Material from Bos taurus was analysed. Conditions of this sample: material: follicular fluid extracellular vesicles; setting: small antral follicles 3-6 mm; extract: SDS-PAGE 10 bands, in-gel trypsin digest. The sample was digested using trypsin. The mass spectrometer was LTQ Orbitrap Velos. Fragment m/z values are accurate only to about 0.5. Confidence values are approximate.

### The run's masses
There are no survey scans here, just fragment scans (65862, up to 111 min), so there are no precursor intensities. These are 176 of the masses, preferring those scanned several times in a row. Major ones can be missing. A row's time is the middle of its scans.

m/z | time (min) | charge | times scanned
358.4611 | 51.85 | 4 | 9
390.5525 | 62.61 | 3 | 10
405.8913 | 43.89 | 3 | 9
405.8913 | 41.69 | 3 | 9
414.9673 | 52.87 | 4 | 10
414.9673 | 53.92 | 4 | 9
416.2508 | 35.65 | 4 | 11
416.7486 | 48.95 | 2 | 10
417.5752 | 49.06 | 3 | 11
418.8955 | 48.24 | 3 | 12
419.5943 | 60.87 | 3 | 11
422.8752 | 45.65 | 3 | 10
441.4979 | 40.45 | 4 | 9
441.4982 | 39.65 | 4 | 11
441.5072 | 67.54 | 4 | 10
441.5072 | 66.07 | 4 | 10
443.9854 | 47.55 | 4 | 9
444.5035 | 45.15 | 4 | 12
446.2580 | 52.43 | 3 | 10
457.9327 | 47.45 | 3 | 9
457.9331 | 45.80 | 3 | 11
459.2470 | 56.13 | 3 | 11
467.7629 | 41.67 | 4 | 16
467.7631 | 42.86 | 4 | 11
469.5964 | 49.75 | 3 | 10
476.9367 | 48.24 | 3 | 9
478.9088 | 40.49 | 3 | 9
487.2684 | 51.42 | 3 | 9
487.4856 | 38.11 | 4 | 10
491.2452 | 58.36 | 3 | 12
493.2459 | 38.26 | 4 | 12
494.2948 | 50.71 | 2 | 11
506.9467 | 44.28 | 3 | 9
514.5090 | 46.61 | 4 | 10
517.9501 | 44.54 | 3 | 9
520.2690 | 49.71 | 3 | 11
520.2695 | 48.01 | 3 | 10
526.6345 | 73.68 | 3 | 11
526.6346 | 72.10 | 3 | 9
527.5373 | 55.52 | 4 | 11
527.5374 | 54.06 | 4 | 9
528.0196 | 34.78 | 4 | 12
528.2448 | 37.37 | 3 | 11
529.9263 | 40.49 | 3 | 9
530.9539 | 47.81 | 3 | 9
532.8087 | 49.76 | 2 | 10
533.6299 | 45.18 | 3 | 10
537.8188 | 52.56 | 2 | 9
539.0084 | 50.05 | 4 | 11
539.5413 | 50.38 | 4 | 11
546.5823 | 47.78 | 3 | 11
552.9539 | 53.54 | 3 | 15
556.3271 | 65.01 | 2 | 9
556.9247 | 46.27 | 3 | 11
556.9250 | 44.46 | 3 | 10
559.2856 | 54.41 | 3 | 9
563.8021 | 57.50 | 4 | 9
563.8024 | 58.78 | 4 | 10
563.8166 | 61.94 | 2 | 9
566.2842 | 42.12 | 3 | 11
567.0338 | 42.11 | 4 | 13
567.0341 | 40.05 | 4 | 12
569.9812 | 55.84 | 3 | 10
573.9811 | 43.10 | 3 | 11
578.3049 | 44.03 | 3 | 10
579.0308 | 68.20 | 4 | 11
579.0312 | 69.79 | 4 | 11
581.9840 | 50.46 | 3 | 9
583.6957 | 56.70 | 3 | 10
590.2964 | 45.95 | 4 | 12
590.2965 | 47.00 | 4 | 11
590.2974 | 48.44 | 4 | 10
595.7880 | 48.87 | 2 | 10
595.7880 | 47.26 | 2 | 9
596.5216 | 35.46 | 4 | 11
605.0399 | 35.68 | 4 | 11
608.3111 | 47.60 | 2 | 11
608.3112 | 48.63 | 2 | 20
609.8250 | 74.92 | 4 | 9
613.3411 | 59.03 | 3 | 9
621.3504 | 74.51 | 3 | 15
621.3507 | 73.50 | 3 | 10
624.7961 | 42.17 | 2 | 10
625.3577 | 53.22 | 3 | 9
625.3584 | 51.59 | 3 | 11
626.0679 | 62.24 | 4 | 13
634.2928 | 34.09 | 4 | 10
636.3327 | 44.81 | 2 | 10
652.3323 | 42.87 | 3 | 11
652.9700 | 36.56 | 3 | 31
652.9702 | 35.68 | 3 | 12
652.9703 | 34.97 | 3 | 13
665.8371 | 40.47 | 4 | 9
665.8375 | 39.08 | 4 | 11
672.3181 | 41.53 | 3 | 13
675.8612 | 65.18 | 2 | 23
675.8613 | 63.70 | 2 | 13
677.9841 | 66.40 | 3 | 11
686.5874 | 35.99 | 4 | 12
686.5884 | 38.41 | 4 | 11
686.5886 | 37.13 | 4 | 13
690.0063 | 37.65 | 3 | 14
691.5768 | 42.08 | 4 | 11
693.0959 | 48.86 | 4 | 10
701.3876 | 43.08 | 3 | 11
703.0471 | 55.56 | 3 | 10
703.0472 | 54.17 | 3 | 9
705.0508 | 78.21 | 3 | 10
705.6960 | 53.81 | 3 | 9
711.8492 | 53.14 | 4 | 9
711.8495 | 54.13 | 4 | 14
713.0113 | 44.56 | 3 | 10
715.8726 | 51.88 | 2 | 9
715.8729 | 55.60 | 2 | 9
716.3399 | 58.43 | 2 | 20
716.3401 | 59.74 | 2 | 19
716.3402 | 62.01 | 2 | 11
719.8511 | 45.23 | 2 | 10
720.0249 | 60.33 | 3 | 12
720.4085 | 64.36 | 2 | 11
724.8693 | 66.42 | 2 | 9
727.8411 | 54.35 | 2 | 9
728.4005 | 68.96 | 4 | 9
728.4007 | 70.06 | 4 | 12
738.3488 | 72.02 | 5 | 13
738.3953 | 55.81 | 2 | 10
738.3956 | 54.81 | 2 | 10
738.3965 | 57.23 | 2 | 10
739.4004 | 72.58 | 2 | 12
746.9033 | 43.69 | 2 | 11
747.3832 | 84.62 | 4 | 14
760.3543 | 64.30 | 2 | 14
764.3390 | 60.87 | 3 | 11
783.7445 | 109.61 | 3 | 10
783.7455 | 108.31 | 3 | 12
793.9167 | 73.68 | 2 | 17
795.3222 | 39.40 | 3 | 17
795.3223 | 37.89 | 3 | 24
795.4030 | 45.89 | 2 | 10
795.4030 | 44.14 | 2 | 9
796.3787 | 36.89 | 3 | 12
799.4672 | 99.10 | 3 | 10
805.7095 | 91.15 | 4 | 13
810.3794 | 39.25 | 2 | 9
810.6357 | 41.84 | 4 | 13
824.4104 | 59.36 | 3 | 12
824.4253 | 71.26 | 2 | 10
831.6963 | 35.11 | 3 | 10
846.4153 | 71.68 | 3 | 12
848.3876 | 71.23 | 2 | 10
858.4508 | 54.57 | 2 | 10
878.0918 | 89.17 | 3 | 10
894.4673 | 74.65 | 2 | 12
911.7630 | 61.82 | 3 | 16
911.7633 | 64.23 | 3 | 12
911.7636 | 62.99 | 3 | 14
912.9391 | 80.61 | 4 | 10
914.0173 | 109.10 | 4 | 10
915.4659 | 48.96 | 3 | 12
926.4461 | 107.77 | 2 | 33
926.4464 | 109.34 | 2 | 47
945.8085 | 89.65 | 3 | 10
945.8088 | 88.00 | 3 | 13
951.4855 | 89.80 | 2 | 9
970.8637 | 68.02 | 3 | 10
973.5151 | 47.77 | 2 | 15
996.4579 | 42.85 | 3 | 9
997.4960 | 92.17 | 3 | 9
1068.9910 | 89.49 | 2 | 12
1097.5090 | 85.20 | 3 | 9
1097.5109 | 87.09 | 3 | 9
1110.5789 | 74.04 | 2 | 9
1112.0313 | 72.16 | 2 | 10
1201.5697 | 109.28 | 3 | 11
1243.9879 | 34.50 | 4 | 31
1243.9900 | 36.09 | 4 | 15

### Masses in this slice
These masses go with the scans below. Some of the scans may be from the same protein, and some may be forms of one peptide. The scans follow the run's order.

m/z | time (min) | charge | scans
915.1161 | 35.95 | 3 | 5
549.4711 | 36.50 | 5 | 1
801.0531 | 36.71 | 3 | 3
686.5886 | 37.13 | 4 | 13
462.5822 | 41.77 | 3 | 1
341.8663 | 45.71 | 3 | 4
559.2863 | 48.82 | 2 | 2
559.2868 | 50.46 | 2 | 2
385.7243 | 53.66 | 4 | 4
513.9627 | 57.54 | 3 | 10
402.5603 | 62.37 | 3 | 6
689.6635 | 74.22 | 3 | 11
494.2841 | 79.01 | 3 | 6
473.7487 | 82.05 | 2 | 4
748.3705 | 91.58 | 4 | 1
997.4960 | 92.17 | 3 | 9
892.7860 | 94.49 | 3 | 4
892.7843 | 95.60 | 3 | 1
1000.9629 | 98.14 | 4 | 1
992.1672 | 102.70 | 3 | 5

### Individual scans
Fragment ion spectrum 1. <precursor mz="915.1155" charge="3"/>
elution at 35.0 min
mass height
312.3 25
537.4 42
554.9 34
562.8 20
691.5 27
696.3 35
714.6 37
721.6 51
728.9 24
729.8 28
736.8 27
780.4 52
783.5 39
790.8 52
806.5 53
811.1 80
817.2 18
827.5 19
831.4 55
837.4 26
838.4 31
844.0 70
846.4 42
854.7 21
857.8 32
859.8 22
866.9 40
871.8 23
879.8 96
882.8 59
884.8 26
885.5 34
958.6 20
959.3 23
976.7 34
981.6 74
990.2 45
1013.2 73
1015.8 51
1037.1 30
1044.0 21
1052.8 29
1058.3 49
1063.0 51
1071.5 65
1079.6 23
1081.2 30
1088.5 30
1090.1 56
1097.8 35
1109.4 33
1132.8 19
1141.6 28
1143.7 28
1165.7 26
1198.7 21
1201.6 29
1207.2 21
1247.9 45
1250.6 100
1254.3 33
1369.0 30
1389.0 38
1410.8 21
Shortlist:
* VDKKNEGTYYSPSGSGPPPSGSHVAPK	90%
Protein: ferroxidase (CP, A0A3Q1NJB1)
Fragment matches:
y11(2+) 537.4
y16(2+) 729.8
y25(3+) 844.0
y18(2+) 854.7
b17(2+) 884.8
y10-H2O 958.6
y10 976.7
b19(2+) 981.6
y21(2+) 1015.8
b23(2+) 1165.7
b10 1198.7
b25(2+) 1250.6

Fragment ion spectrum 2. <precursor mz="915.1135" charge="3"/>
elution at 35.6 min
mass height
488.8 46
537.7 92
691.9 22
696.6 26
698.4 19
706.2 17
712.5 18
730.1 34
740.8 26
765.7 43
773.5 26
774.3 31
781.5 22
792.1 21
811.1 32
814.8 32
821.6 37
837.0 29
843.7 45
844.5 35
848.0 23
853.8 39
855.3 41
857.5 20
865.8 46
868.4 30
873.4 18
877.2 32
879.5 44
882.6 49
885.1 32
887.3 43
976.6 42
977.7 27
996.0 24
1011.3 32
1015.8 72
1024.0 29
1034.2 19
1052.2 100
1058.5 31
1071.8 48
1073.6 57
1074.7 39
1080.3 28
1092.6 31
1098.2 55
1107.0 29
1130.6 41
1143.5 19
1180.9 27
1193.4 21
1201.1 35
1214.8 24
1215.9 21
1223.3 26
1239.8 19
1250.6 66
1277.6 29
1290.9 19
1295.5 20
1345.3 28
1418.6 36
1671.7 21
The same precursor as scan 1. Shared peaks include that scan's b25(2+), y10, y16(2+) and y21(2+).
Shortlist:
* VDKKNEGTYYSPSGSGPPPSGSHVAPK	99%
Protein: ferroxidase (CP, A0A3Q1NJB1)
Fragment matches:
y10(2+) 488.8
b12(2+) 691.9
y16(2+) 730.1
y17(2+) 773.5
y18(2+) 855.3
y9 879.5
y10 976.6
y10 isotope 977.7
y21(2+) 1015.8
y11 1073.6
y11 isotope 1074.7
y22(2+) 1080.3
y12 1130.6
y24(2+) 1201.1
b25(2+) 1250.6

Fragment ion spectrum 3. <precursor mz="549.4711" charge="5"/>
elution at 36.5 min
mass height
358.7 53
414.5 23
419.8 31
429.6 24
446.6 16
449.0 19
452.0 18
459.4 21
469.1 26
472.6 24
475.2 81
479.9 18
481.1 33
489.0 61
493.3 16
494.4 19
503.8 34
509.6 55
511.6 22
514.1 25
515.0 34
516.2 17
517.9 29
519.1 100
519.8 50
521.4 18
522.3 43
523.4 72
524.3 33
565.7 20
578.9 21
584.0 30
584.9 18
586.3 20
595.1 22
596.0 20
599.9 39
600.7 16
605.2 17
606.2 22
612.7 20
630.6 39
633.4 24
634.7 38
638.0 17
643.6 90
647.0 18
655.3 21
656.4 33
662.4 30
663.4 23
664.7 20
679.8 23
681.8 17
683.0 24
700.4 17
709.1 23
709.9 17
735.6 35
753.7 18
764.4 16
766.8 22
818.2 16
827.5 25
Shortlist:
* VDKKNEGTYYSPSGSGPPPSGSHVAPK	90%
Protein: ferroxidase (CP, A0A3Q1NJB1)
Fragment matches:
y10(2+) 489.0
b10(2+) 599.9
y14(2+) 638.0
b11(2+) 643.6
b13(2+) 735.6

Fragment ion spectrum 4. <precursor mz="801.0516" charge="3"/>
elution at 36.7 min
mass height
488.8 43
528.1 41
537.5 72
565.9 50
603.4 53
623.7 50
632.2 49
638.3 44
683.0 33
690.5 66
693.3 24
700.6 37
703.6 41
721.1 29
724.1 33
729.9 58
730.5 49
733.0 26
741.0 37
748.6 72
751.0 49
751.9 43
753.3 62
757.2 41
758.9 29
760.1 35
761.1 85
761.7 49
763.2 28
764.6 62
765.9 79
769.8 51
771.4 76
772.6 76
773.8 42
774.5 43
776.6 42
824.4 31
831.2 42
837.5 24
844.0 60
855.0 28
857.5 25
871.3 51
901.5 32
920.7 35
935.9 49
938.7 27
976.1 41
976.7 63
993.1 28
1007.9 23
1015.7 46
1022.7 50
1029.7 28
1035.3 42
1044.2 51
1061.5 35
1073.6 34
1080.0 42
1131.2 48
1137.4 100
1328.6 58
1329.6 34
Relative to scan 2, the neutral mass is about 342.19 Da lighter. Shared peaks include scan 2's y10, y11, y16(2+), y18(2+) and y21(2+).
Shortlist:
* KNEGTYYSPSGSGPPPSGSHVAPK	99%
Protein: ferroxidase (CP, A0A3Q1NJB1)
Fragment matches:
y12(2+) 565.9
y6 or y14(2+) 638.3
b6 693.3
y16-H2O(2+) 721.1
y16(2+) 729.9
b15(2+) 761.7
y18(2+) 855.0
y10 976.7
y21(2+) 1015.7
b21(2+) 1044.2
y11 1073.6
y22(2+) or b22(2+) 1080.0
y23(2+) 1137.4
b13 1328.6
b13 isotope 1329.6

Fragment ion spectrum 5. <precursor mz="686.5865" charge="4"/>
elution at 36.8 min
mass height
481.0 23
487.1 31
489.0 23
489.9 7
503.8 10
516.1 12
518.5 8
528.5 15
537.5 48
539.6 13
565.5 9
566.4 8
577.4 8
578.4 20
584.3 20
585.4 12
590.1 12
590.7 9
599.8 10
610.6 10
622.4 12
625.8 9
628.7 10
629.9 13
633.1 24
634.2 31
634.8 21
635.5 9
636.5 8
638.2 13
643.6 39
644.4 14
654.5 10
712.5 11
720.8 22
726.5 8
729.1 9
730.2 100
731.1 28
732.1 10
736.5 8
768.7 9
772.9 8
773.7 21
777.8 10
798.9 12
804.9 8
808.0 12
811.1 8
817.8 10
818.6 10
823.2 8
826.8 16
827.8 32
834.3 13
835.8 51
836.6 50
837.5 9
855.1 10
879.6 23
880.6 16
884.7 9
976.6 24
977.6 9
The same neutral mass as scan 2, in a different charge state. The peaks in common include that scan's y9, y10, y16(2+), y17(2+) and y18(2+).
Shortlist:
* VDKKNEGTYYSPSGSGPPPSGSHVAPK	99%
Protein: ferroxidase (CP, A0A3Q1NJB1)
Fragment matches:
y16(3+) 487.1
b9(2+) 518.5
y11(2+) 537.5
y14(2+) or y6 638.2
b11(2+) 643.6
b13-H2O(2+) 726.5
y16(2+) 730.2
y17(2+) 773.7
b16(2+) 835.8
y18(2+) 855.1
y9 879.6
y9 isotope 880.6
b17(2+) 884.7
y10 976.6
y10 isotope 977.6

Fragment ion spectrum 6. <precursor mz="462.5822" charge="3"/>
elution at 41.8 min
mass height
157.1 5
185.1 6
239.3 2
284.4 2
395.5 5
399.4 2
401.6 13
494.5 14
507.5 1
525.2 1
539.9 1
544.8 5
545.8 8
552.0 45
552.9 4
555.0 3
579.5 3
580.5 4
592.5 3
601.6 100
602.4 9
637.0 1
Shortlist:
* ALVDGPC(pam)TQVRR	35%
Protein: Large ribosomal subunit protein eL14 (RPL14, Q3T0U2), if the peptide is right
Fragment matches:
b2 185.1
b3 284.4
y10(3+) 401.6
y8(2+) 494.5
y9(2+) 552.0
y10-H2O(2+) 592.5
y10(2+) 601.6

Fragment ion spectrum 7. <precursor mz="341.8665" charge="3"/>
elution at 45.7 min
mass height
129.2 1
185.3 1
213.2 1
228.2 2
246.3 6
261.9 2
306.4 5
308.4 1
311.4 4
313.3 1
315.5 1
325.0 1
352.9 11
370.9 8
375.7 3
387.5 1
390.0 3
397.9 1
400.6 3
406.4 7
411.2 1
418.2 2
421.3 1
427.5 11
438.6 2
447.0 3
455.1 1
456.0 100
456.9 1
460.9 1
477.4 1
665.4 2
Shortlist:
* LLLDIGHDK	55%
Protein: Zinc finger protein 248 (ZNF248, F1MTF3), if the peptide is right
Fragment matches:
y7-H2O(2+) 390.0
y4 or y8(2+) 456.0

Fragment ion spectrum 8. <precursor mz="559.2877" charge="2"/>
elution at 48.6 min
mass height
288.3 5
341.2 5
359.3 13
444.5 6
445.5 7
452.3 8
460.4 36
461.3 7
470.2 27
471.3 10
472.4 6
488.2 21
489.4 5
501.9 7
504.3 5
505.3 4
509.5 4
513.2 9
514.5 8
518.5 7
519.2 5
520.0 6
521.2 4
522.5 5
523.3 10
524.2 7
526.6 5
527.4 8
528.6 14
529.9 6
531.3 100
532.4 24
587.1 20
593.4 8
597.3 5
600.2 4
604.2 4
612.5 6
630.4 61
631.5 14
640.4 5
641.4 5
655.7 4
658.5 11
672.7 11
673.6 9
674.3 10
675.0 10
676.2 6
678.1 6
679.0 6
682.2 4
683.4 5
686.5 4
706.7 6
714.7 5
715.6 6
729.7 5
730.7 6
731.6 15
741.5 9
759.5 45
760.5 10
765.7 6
Shortlist:
* RMANNARER	40%
Protein: Transcription factor 12 (TCF12, F1MV33), if the peptide is right
Fragment matches:
b2 288.3
b3-H2O 341.2
b3 359.3
y3 460.4
y3 isotope 461.3
y4 531.3
y4 isotope 532.4
b6-H2O 640.4
b6 658.5
y6-H2O 741.5
y6 759.5
y6 isotope 760.5

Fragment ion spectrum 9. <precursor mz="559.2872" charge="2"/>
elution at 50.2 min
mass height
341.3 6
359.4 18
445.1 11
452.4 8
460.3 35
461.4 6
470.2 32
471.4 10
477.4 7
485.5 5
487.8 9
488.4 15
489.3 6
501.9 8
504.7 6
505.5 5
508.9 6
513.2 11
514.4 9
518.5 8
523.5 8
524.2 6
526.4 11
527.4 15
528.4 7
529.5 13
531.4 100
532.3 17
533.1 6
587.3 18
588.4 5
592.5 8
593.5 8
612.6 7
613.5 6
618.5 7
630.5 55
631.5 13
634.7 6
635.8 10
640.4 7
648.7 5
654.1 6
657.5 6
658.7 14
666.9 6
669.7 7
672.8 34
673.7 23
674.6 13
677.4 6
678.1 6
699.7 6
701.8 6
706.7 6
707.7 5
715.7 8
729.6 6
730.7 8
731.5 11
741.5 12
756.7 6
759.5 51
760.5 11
Shortlist:
* RMANNARER	70%
Protein: Transcription factor 12 (TCF12, F1MV33), if the peptide is right
Fragment matches:
b3-H2O 341.3
b3 359.4
y3 460.3
y3 isotope 461.4
y4 531.4
y4 isotope 532.3
b5 587.3
b5 isotope 588.4
b6-H2O 640.4
y6 759.5
y6 isotope 760.5

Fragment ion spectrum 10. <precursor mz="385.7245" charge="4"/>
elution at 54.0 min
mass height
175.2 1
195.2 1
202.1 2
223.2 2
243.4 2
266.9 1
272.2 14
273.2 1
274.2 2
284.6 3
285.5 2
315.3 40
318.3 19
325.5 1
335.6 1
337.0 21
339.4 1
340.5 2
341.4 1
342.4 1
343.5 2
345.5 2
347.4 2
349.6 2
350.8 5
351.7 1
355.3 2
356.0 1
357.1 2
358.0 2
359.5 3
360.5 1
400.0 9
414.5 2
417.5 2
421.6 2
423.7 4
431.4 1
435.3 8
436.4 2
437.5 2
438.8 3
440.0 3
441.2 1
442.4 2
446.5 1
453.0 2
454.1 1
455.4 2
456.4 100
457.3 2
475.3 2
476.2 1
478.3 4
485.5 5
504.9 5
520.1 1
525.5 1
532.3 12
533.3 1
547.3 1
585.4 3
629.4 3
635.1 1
Shortlist:
* TRRVDAVIPPYPR	98%
Protein: Vitronectin (VTN, Q3ZBS7)
Fragment matches:
y2 272.2
b9(3+) 337.0
b7(2+) 400.0
y3 435.3
y3 isotope 436.4
b8(2+) 456.4
b9(2+) 504.9
y4 532.3
y4 isotope 533.3
y5 629.4

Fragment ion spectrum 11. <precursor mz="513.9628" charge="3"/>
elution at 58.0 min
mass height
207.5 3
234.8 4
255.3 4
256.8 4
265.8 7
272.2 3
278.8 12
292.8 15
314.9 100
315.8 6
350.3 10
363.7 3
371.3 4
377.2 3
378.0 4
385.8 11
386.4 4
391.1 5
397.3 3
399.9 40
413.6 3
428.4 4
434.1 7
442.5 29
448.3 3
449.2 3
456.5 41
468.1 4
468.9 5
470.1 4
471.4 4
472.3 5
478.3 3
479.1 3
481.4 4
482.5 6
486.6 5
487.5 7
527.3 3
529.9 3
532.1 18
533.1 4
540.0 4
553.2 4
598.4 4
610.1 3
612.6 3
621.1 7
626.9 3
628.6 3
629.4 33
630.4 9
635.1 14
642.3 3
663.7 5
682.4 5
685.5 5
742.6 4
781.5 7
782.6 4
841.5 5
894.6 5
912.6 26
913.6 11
Same neutral mass as scan 10, at another charge, but 4 min later. Recurring here: scan 10's b7(2+), b8(2+), y2, y4 and y5.
Shortlist:
* TRRVDAVIPPYPR	99%
Protein: Vitronectin (VTN, Q3ZBS7)
Fragment matches:
y2 272.2
b5(2+) 314.9
b6(2+) 350.3
b7(2+) 399.9
b8(2+) 456.5
y4 532.1
y4 isotope 533.1
y5 629.4
y5 isotope 630.4
b11(2+) 635.1
y7 841.5
y8 912.6
y8 isotope 913.6

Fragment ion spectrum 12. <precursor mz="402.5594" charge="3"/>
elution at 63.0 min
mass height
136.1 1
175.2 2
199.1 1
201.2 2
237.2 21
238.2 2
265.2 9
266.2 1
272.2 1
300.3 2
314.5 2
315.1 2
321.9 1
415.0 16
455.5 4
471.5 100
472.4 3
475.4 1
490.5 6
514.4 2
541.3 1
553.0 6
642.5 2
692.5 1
Shortlist:
* TYIWKIPER	99%
Protein: ferroxidase (CP, A0A3Q1NJB1)
Fragment matches:
y1 175.2
y3(2+) 201.2
a2 237.2
b2 265.2
y6(2+) 415.0
y7(2+) 471.5
y4 514.4
y8(2+) 553.0
y5 642.5
b5 692.5

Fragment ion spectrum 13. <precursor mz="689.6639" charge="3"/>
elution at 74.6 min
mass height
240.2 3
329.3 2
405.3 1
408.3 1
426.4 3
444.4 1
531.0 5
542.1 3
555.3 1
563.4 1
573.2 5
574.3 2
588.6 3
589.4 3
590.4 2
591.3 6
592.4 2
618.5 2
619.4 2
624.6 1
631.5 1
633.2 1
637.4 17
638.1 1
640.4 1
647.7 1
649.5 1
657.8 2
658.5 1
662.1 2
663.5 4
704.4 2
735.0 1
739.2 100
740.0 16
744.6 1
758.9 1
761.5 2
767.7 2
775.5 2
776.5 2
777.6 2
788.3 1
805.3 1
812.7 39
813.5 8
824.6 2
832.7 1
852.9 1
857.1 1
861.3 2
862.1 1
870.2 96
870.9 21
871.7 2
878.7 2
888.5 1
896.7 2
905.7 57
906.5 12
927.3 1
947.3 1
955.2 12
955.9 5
Shortlist:
* GTVADFPGFDERADAETLR	99%
Protein: Annexin A5 (ANXA5, P81287)
Fragment matches:
b3-H2O 240.2
b4 329.3
b5-H2O 426.4
y9(2+) 531.0
y14(3+) 542.1
b6-H2O 573.2
b6-H2O isotope 574.3
y10(2+) 588.6
b6 591.3
b6 isotope 592.4
y17(3+) 637.4
y11(2+) 662.1
y13(2+) 739.2
y14(2+) 812.7
y15(2+) 870.2
y16-H2O(2+) 896.7
y16(2+) 905.7
y17(2+) 955.2

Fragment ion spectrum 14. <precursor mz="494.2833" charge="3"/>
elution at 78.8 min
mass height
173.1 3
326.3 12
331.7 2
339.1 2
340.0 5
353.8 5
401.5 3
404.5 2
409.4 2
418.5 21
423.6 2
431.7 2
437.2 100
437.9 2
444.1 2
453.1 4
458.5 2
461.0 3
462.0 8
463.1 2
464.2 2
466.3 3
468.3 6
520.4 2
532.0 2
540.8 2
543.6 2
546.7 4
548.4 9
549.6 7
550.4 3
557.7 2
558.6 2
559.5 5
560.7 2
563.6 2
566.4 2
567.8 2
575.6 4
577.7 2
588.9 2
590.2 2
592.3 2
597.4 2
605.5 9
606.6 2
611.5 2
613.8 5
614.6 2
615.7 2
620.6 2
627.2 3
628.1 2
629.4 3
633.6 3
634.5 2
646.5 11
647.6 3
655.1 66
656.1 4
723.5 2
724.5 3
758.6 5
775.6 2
Shortlist:
* TAPLDPKELDILR	80%
* HRILWESASLLR	5%
More than one sequence is compatible with the scan.
Protein: Receptor protein-tyrosine kinase (EGFR, A0A3Q1MHB0), if the peptide is right
Fragment matches (best match):
b2 173.1
y3 401.5
y11(3+) 437.2
y5 629.4
y11(2+) 655.1
b7 723.5
y6 758.6

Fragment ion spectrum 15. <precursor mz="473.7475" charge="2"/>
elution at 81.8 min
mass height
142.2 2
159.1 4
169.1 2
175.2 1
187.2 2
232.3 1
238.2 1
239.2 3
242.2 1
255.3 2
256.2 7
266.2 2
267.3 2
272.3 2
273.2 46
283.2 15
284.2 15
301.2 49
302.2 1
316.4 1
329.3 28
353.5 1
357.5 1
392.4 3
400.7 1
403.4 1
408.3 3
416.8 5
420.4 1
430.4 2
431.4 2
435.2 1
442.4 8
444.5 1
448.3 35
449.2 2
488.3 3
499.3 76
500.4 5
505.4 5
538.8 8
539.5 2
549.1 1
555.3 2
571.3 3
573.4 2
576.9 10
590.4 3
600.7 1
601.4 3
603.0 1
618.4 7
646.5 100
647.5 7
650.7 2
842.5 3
Shortlist:
* NWFGLPGR	99%
Protein: Vitronectin (VTN, Q3ZBS7)
Fragment matches:
W immonium 159.1
a2 273.2
b2-H2O 283.2
b2-NH3 284.2
b2 301.2
y3 329.3
y7(2+) 416.8
b3-NH3 431.4
y4 442.4
b3 448.3
b3 isotope 449.2
b4-NH3 488.3
y5 499.3
y5 isotope 500.4
b4 505.4
a5 590.4
b5-NH3 601.4
b5 618.4
y6 646.5
y6 isotope 647.5

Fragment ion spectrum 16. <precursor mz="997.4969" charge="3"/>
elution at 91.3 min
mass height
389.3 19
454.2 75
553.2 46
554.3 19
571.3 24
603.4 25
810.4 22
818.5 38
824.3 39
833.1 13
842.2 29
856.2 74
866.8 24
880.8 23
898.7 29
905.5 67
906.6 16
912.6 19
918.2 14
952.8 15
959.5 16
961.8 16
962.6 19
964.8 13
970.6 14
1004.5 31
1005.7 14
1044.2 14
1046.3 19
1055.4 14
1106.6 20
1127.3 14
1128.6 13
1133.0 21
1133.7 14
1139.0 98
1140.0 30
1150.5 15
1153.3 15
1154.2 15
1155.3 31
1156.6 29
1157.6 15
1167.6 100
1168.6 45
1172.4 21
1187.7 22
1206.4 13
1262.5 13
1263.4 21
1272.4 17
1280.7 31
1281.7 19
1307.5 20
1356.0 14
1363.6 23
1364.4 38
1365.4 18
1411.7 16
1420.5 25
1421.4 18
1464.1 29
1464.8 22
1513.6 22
Shortlist:
* NWFGLPGRLDAAM(ox)AGHIYVSGSAPSFPR	90%
Protein: Vitronectin (VTN, Q3ZBS7)
Fragment matches:
y5 603.4
y8 818.5
b16(2+) 856.2
y9 905.5
y9 isotope 906.6
b17(2+) 912.6
y18(2+) 918.2
y10 1004.5
y10 isotope 1005.7
b21-H2O(2+) 1106.6
y22(2+) 1139.0
y11 1167.6
y11 isotope 1168.6
y25(2+) 1272.4
y12 1280.7
y12 isotope 1281.7

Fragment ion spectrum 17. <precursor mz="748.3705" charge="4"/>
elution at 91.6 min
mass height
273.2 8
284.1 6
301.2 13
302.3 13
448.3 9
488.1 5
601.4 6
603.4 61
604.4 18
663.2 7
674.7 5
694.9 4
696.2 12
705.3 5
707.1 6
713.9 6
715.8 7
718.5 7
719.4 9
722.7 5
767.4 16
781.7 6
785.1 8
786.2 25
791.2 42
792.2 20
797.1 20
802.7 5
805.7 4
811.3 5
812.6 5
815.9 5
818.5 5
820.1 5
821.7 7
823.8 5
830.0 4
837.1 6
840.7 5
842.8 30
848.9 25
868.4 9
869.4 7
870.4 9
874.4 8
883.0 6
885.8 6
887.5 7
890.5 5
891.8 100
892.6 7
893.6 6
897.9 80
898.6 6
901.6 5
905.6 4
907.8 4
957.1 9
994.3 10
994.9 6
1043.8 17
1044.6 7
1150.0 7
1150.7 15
Same neutral mass as scan 16, at another charge and at about the same time. Recurring here: scan 16's y5, y8 and y9.
Shortlist:
* NWFGLPGRLDAAM(ox)AGHIYVSGSAPSFPR	85%
Protein: Vitronectin (VTN, Q3ZBS7)
Fragment matches:
a2 273.2
b2-NH3 284.1
b2 301.2
y5(2+) 302.3
b3 448.3
b5-NH3 601.4
y5 603.4
y5 isotope 604.4
b19(3+) 696.2
b23(3+) 797.1
y8 818.5
y25(3+) 848.9
y9-H2O 887.5
y26(3+) 897.9
y9 905.6
b18(2+) 994.3
b19(2+) 1043.8

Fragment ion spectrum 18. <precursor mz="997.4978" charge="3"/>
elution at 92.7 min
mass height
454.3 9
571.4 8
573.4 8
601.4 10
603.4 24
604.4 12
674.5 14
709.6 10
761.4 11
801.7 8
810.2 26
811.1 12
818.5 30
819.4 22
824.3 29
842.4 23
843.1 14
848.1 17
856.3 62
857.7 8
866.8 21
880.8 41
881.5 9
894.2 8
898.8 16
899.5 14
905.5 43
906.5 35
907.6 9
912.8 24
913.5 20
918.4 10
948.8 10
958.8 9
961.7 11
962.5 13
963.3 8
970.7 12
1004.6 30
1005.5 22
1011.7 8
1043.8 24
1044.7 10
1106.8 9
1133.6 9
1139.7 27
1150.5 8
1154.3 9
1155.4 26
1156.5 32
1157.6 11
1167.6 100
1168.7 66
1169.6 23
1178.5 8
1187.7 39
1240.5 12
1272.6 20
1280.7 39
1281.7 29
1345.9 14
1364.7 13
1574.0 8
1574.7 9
The same precursor as scan 16. Recurring here: scan 16's y5, y8, y9, y10, y11, y12, y18(2+) and y25(2+).
Shortlist:
* NWFGLPGRLDAAM(ox)AGHIYVSGSAPSFPR	90%
Protein: Vitronectin (VTN, Q3ZBS7)
Fragment matches:
b5-NH3 601.4
y5 603.4
y5 isotope 604.4
y6 674.5
y13(2+) 709.6
y7 761.4
y8 818.5
b16(2+) 856.3
y9 905.5
b17(2+) 912.8
y18(2+) 918.4
y10 1004.6
y10 isotope 1005.5
b19(2+) 1043.8
b21-H2O(2+) 1106.8
y11 1167.6
y11 isotope 1168.7
y25(2+) 1272.6
y12 1280.7
y26(2+) 1345.9
b15 1574.0

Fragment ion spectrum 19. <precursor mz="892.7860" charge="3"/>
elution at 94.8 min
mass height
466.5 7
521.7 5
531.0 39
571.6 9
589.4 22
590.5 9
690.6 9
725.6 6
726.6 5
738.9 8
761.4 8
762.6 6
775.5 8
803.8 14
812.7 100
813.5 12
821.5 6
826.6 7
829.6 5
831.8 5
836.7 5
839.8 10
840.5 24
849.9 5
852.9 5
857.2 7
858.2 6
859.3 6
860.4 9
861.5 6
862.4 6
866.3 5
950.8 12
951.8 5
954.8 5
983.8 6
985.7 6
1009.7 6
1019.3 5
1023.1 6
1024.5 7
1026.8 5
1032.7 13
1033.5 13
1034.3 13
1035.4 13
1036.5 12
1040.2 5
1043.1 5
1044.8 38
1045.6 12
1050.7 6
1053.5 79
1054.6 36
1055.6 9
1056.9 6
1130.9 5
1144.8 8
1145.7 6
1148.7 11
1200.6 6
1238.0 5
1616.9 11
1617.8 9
Compared with scan 13, this peptide measures about 609.37 Da heavier. Recurring here: scan 13's y9(2+) and y13(2+). Shifted by that mass: scan 13's b6 to 1200.6 (b11 here).
Shortlist:
* (ac)-AQVLRGTVADFPGFDERADAETLR	90%
Protein: Annexin A5 (ANXA5, P81287)
Fragment matches:
y8(2+) 466.5
y9(2+) 531.0
y5 589.4
y5 isotope 590.5
y12(2+) 690.6
y13(2+) 738.9
y7 775.5
y14-H2O(2+) or y14-NH3(2+) 803.8
y14(2+) or y22(3+) 812.7
b19(2+) 1044.8
b10 1053.5
b10 isotope 1054.6
b21(2+) 1144.8
b11 1200.6
b15 1616.9
b15 isotope 1617.8

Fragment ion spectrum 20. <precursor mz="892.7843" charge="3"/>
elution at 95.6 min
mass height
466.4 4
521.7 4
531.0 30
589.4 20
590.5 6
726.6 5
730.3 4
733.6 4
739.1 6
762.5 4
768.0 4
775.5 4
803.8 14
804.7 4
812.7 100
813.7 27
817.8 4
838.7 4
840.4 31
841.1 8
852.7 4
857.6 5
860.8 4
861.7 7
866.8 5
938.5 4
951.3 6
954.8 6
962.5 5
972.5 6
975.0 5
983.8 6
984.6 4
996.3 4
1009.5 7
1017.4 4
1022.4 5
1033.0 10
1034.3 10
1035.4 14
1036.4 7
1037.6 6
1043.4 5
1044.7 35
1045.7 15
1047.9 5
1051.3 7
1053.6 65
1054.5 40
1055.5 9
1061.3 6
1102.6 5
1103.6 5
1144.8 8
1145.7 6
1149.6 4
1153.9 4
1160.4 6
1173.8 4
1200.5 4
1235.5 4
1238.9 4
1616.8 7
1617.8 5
Same precursor as scan 19. The peaks in common include scan 19's b15, b19(2+), b21(2+), y5, y7, y8(2+), y9(2+) and y13(2+).
Shortlist:
* (ac)-AQVLRGTVADFPGFDERADAETLR	90%
Protein: Annexin A5 (ANXA5, P81287)
Fragment matches:
y8(2+) 466.4
y9(2+) 531.0
y5 589.4
y5 isotope 590.5
y13(2+) 739.1
y7 775.5
y14-H2O(2+) or y14-NH3(2+) 803.8
y14(2+) or y22(3+) 812.7
b9 938.5
y19(2+) 1034.3
b10-H2O or b19-H2O(2+) 1035.4
b19(2+) 1044.7
b10 1053.6
b10 isotope 1054.5
b21(2+) 1144.8
b15 1616.8
b15 isotope 1617.8

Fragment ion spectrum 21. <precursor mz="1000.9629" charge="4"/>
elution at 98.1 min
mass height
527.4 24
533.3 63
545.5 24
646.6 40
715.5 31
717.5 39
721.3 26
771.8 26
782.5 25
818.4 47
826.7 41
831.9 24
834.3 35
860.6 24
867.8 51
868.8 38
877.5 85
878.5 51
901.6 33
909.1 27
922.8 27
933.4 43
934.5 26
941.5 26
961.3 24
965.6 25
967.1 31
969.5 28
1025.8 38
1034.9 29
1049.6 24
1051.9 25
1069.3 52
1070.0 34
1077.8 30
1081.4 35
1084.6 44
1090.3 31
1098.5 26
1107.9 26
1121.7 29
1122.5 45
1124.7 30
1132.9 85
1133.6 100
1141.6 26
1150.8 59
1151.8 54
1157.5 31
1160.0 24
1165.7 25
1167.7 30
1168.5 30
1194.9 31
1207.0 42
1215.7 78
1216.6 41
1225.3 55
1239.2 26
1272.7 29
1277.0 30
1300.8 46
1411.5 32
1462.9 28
Shortlist: unassigned

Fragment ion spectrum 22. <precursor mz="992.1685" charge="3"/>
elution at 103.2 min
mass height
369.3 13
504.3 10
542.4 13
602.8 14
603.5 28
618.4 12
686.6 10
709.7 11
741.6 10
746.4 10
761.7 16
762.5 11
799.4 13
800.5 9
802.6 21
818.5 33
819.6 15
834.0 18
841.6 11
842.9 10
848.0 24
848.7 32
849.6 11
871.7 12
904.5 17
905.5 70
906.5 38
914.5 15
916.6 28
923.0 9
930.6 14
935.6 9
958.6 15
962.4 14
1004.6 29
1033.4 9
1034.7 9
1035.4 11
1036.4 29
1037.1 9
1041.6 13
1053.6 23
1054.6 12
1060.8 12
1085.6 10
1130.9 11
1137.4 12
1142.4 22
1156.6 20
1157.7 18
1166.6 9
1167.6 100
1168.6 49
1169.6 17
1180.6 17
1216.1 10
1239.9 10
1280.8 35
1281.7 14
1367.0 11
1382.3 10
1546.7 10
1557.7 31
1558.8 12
Compared with scan 17, the neutral mass is about 15.97 Da lighter. Shared peaks include that scan's y5, y8 and y9. Moved by the same mass, divided by the ion's charge: scan 17's b19(2+) to 1035.4.
Shortlist:
* NWFGLPGRLDAAMAGHIYVSGSAPSFPR	90%
Protein: Vitronectin (VTN, Q3ZBS7)
Fragment matches:
y5 603.5
b5 618.4
y8 818.5
y8 isotope 819.6
b16(2+) 848.0
b17(2+) 904.5
y9 905.5
y9 isotope 906.5
y10 1004.6
b19(2+) 1035.4
b9 1041.6
y22(2+) 1130.9
b10 1156.6
b10 isotope 1157.7
y11 1167.6
y11 isotope 1168.6
y12 1280.8
b15 1557.7
b15 isotope 1558.8

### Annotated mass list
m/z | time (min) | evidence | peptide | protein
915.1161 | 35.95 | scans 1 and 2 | VDKKNEGTYYSPSGSGPPPSGSHVAPK | ferroxidase (A0A3Q1NJB1)
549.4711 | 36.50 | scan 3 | VDKKNEGTYYSPSGSGPPPSGSHVAPK | ferroxidase (A0A3Q1NJB1)
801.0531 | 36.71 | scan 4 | KNEGTYYSPSGSGPPPSGSHVAPK | ferroxidase (A0A3Q1NJB1)
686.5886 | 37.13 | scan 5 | VDKKNEGTYYSPSGSGPPPSGSHVAPK | ferroxidase (A0A3Q1NJB1)
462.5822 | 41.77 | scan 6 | ALVDGPC(pam)TQVRR (only a guess) | RPL14, if the peptide is right
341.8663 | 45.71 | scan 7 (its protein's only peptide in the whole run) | LLLDIGHDK (uncertain) | ZNF248, if the peptide is right (rests on one peptide)
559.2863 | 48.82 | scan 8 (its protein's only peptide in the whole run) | RMANNARER (only a guess) | TCF12, if the peptide is right (rests on one peptide)
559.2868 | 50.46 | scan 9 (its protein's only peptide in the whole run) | RMANNARER (uncertain) | TCF12, if the peptide is right (rests on one peptide)
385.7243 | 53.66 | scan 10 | TRRVDAVIPPYPR | VTN
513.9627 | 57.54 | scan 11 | TRRVDAVIPPYPR | VTN
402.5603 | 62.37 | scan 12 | TYIWKIPER | ferroxidase (A0A3Q1NJB1)
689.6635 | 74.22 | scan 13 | GTVADFPGFDERADAETLR | ANXA5
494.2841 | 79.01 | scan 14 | TAPLDPKELDILR (uncertain) | EGFR, if the peptide is right
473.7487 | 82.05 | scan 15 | NWFGLPGR | VTN
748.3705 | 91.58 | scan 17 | NWFGLPGRLDAAM(ox)AGHIYVSGSAPSFPR | VTN
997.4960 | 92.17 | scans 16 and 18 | NWFGLPGRLDAAM(ox)AGHIYVSGSAPSFPR | VTN
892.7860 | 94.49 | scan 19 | (ac)-AQVLRGTVADFPGFDERADAETLR | ANXA5
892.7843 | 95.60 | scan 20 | (ac)-AQVLRGTVADFPGFDERADAETLR | ANXA5
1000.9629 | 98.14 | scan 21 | no label | -
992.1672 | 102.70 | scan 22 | NWFGLPGRLDAAMAGHIYVSGSAPSFPR | VTN

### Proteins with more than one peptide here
- Scans 1, 2, 3, 4, 5 and 12: 3 peptides of ferroxidase (CP, A0A3Q1NJB1). These scans cover residues 481-507 and 851-859 of its 1060 residues.
- Scans 10, 11, 15, 16, 17, 18 and 22: 3 peptides of Vitronectin (VTN, Q3ZBS7). These scans cover residues 334-361 and 449-461 of its 476 residues.
- Scans 13, 19 and 20: 2 peptides of Annexin A5 (ANXA5, P81287). These scans cover residues 2-25 of its 321 residues.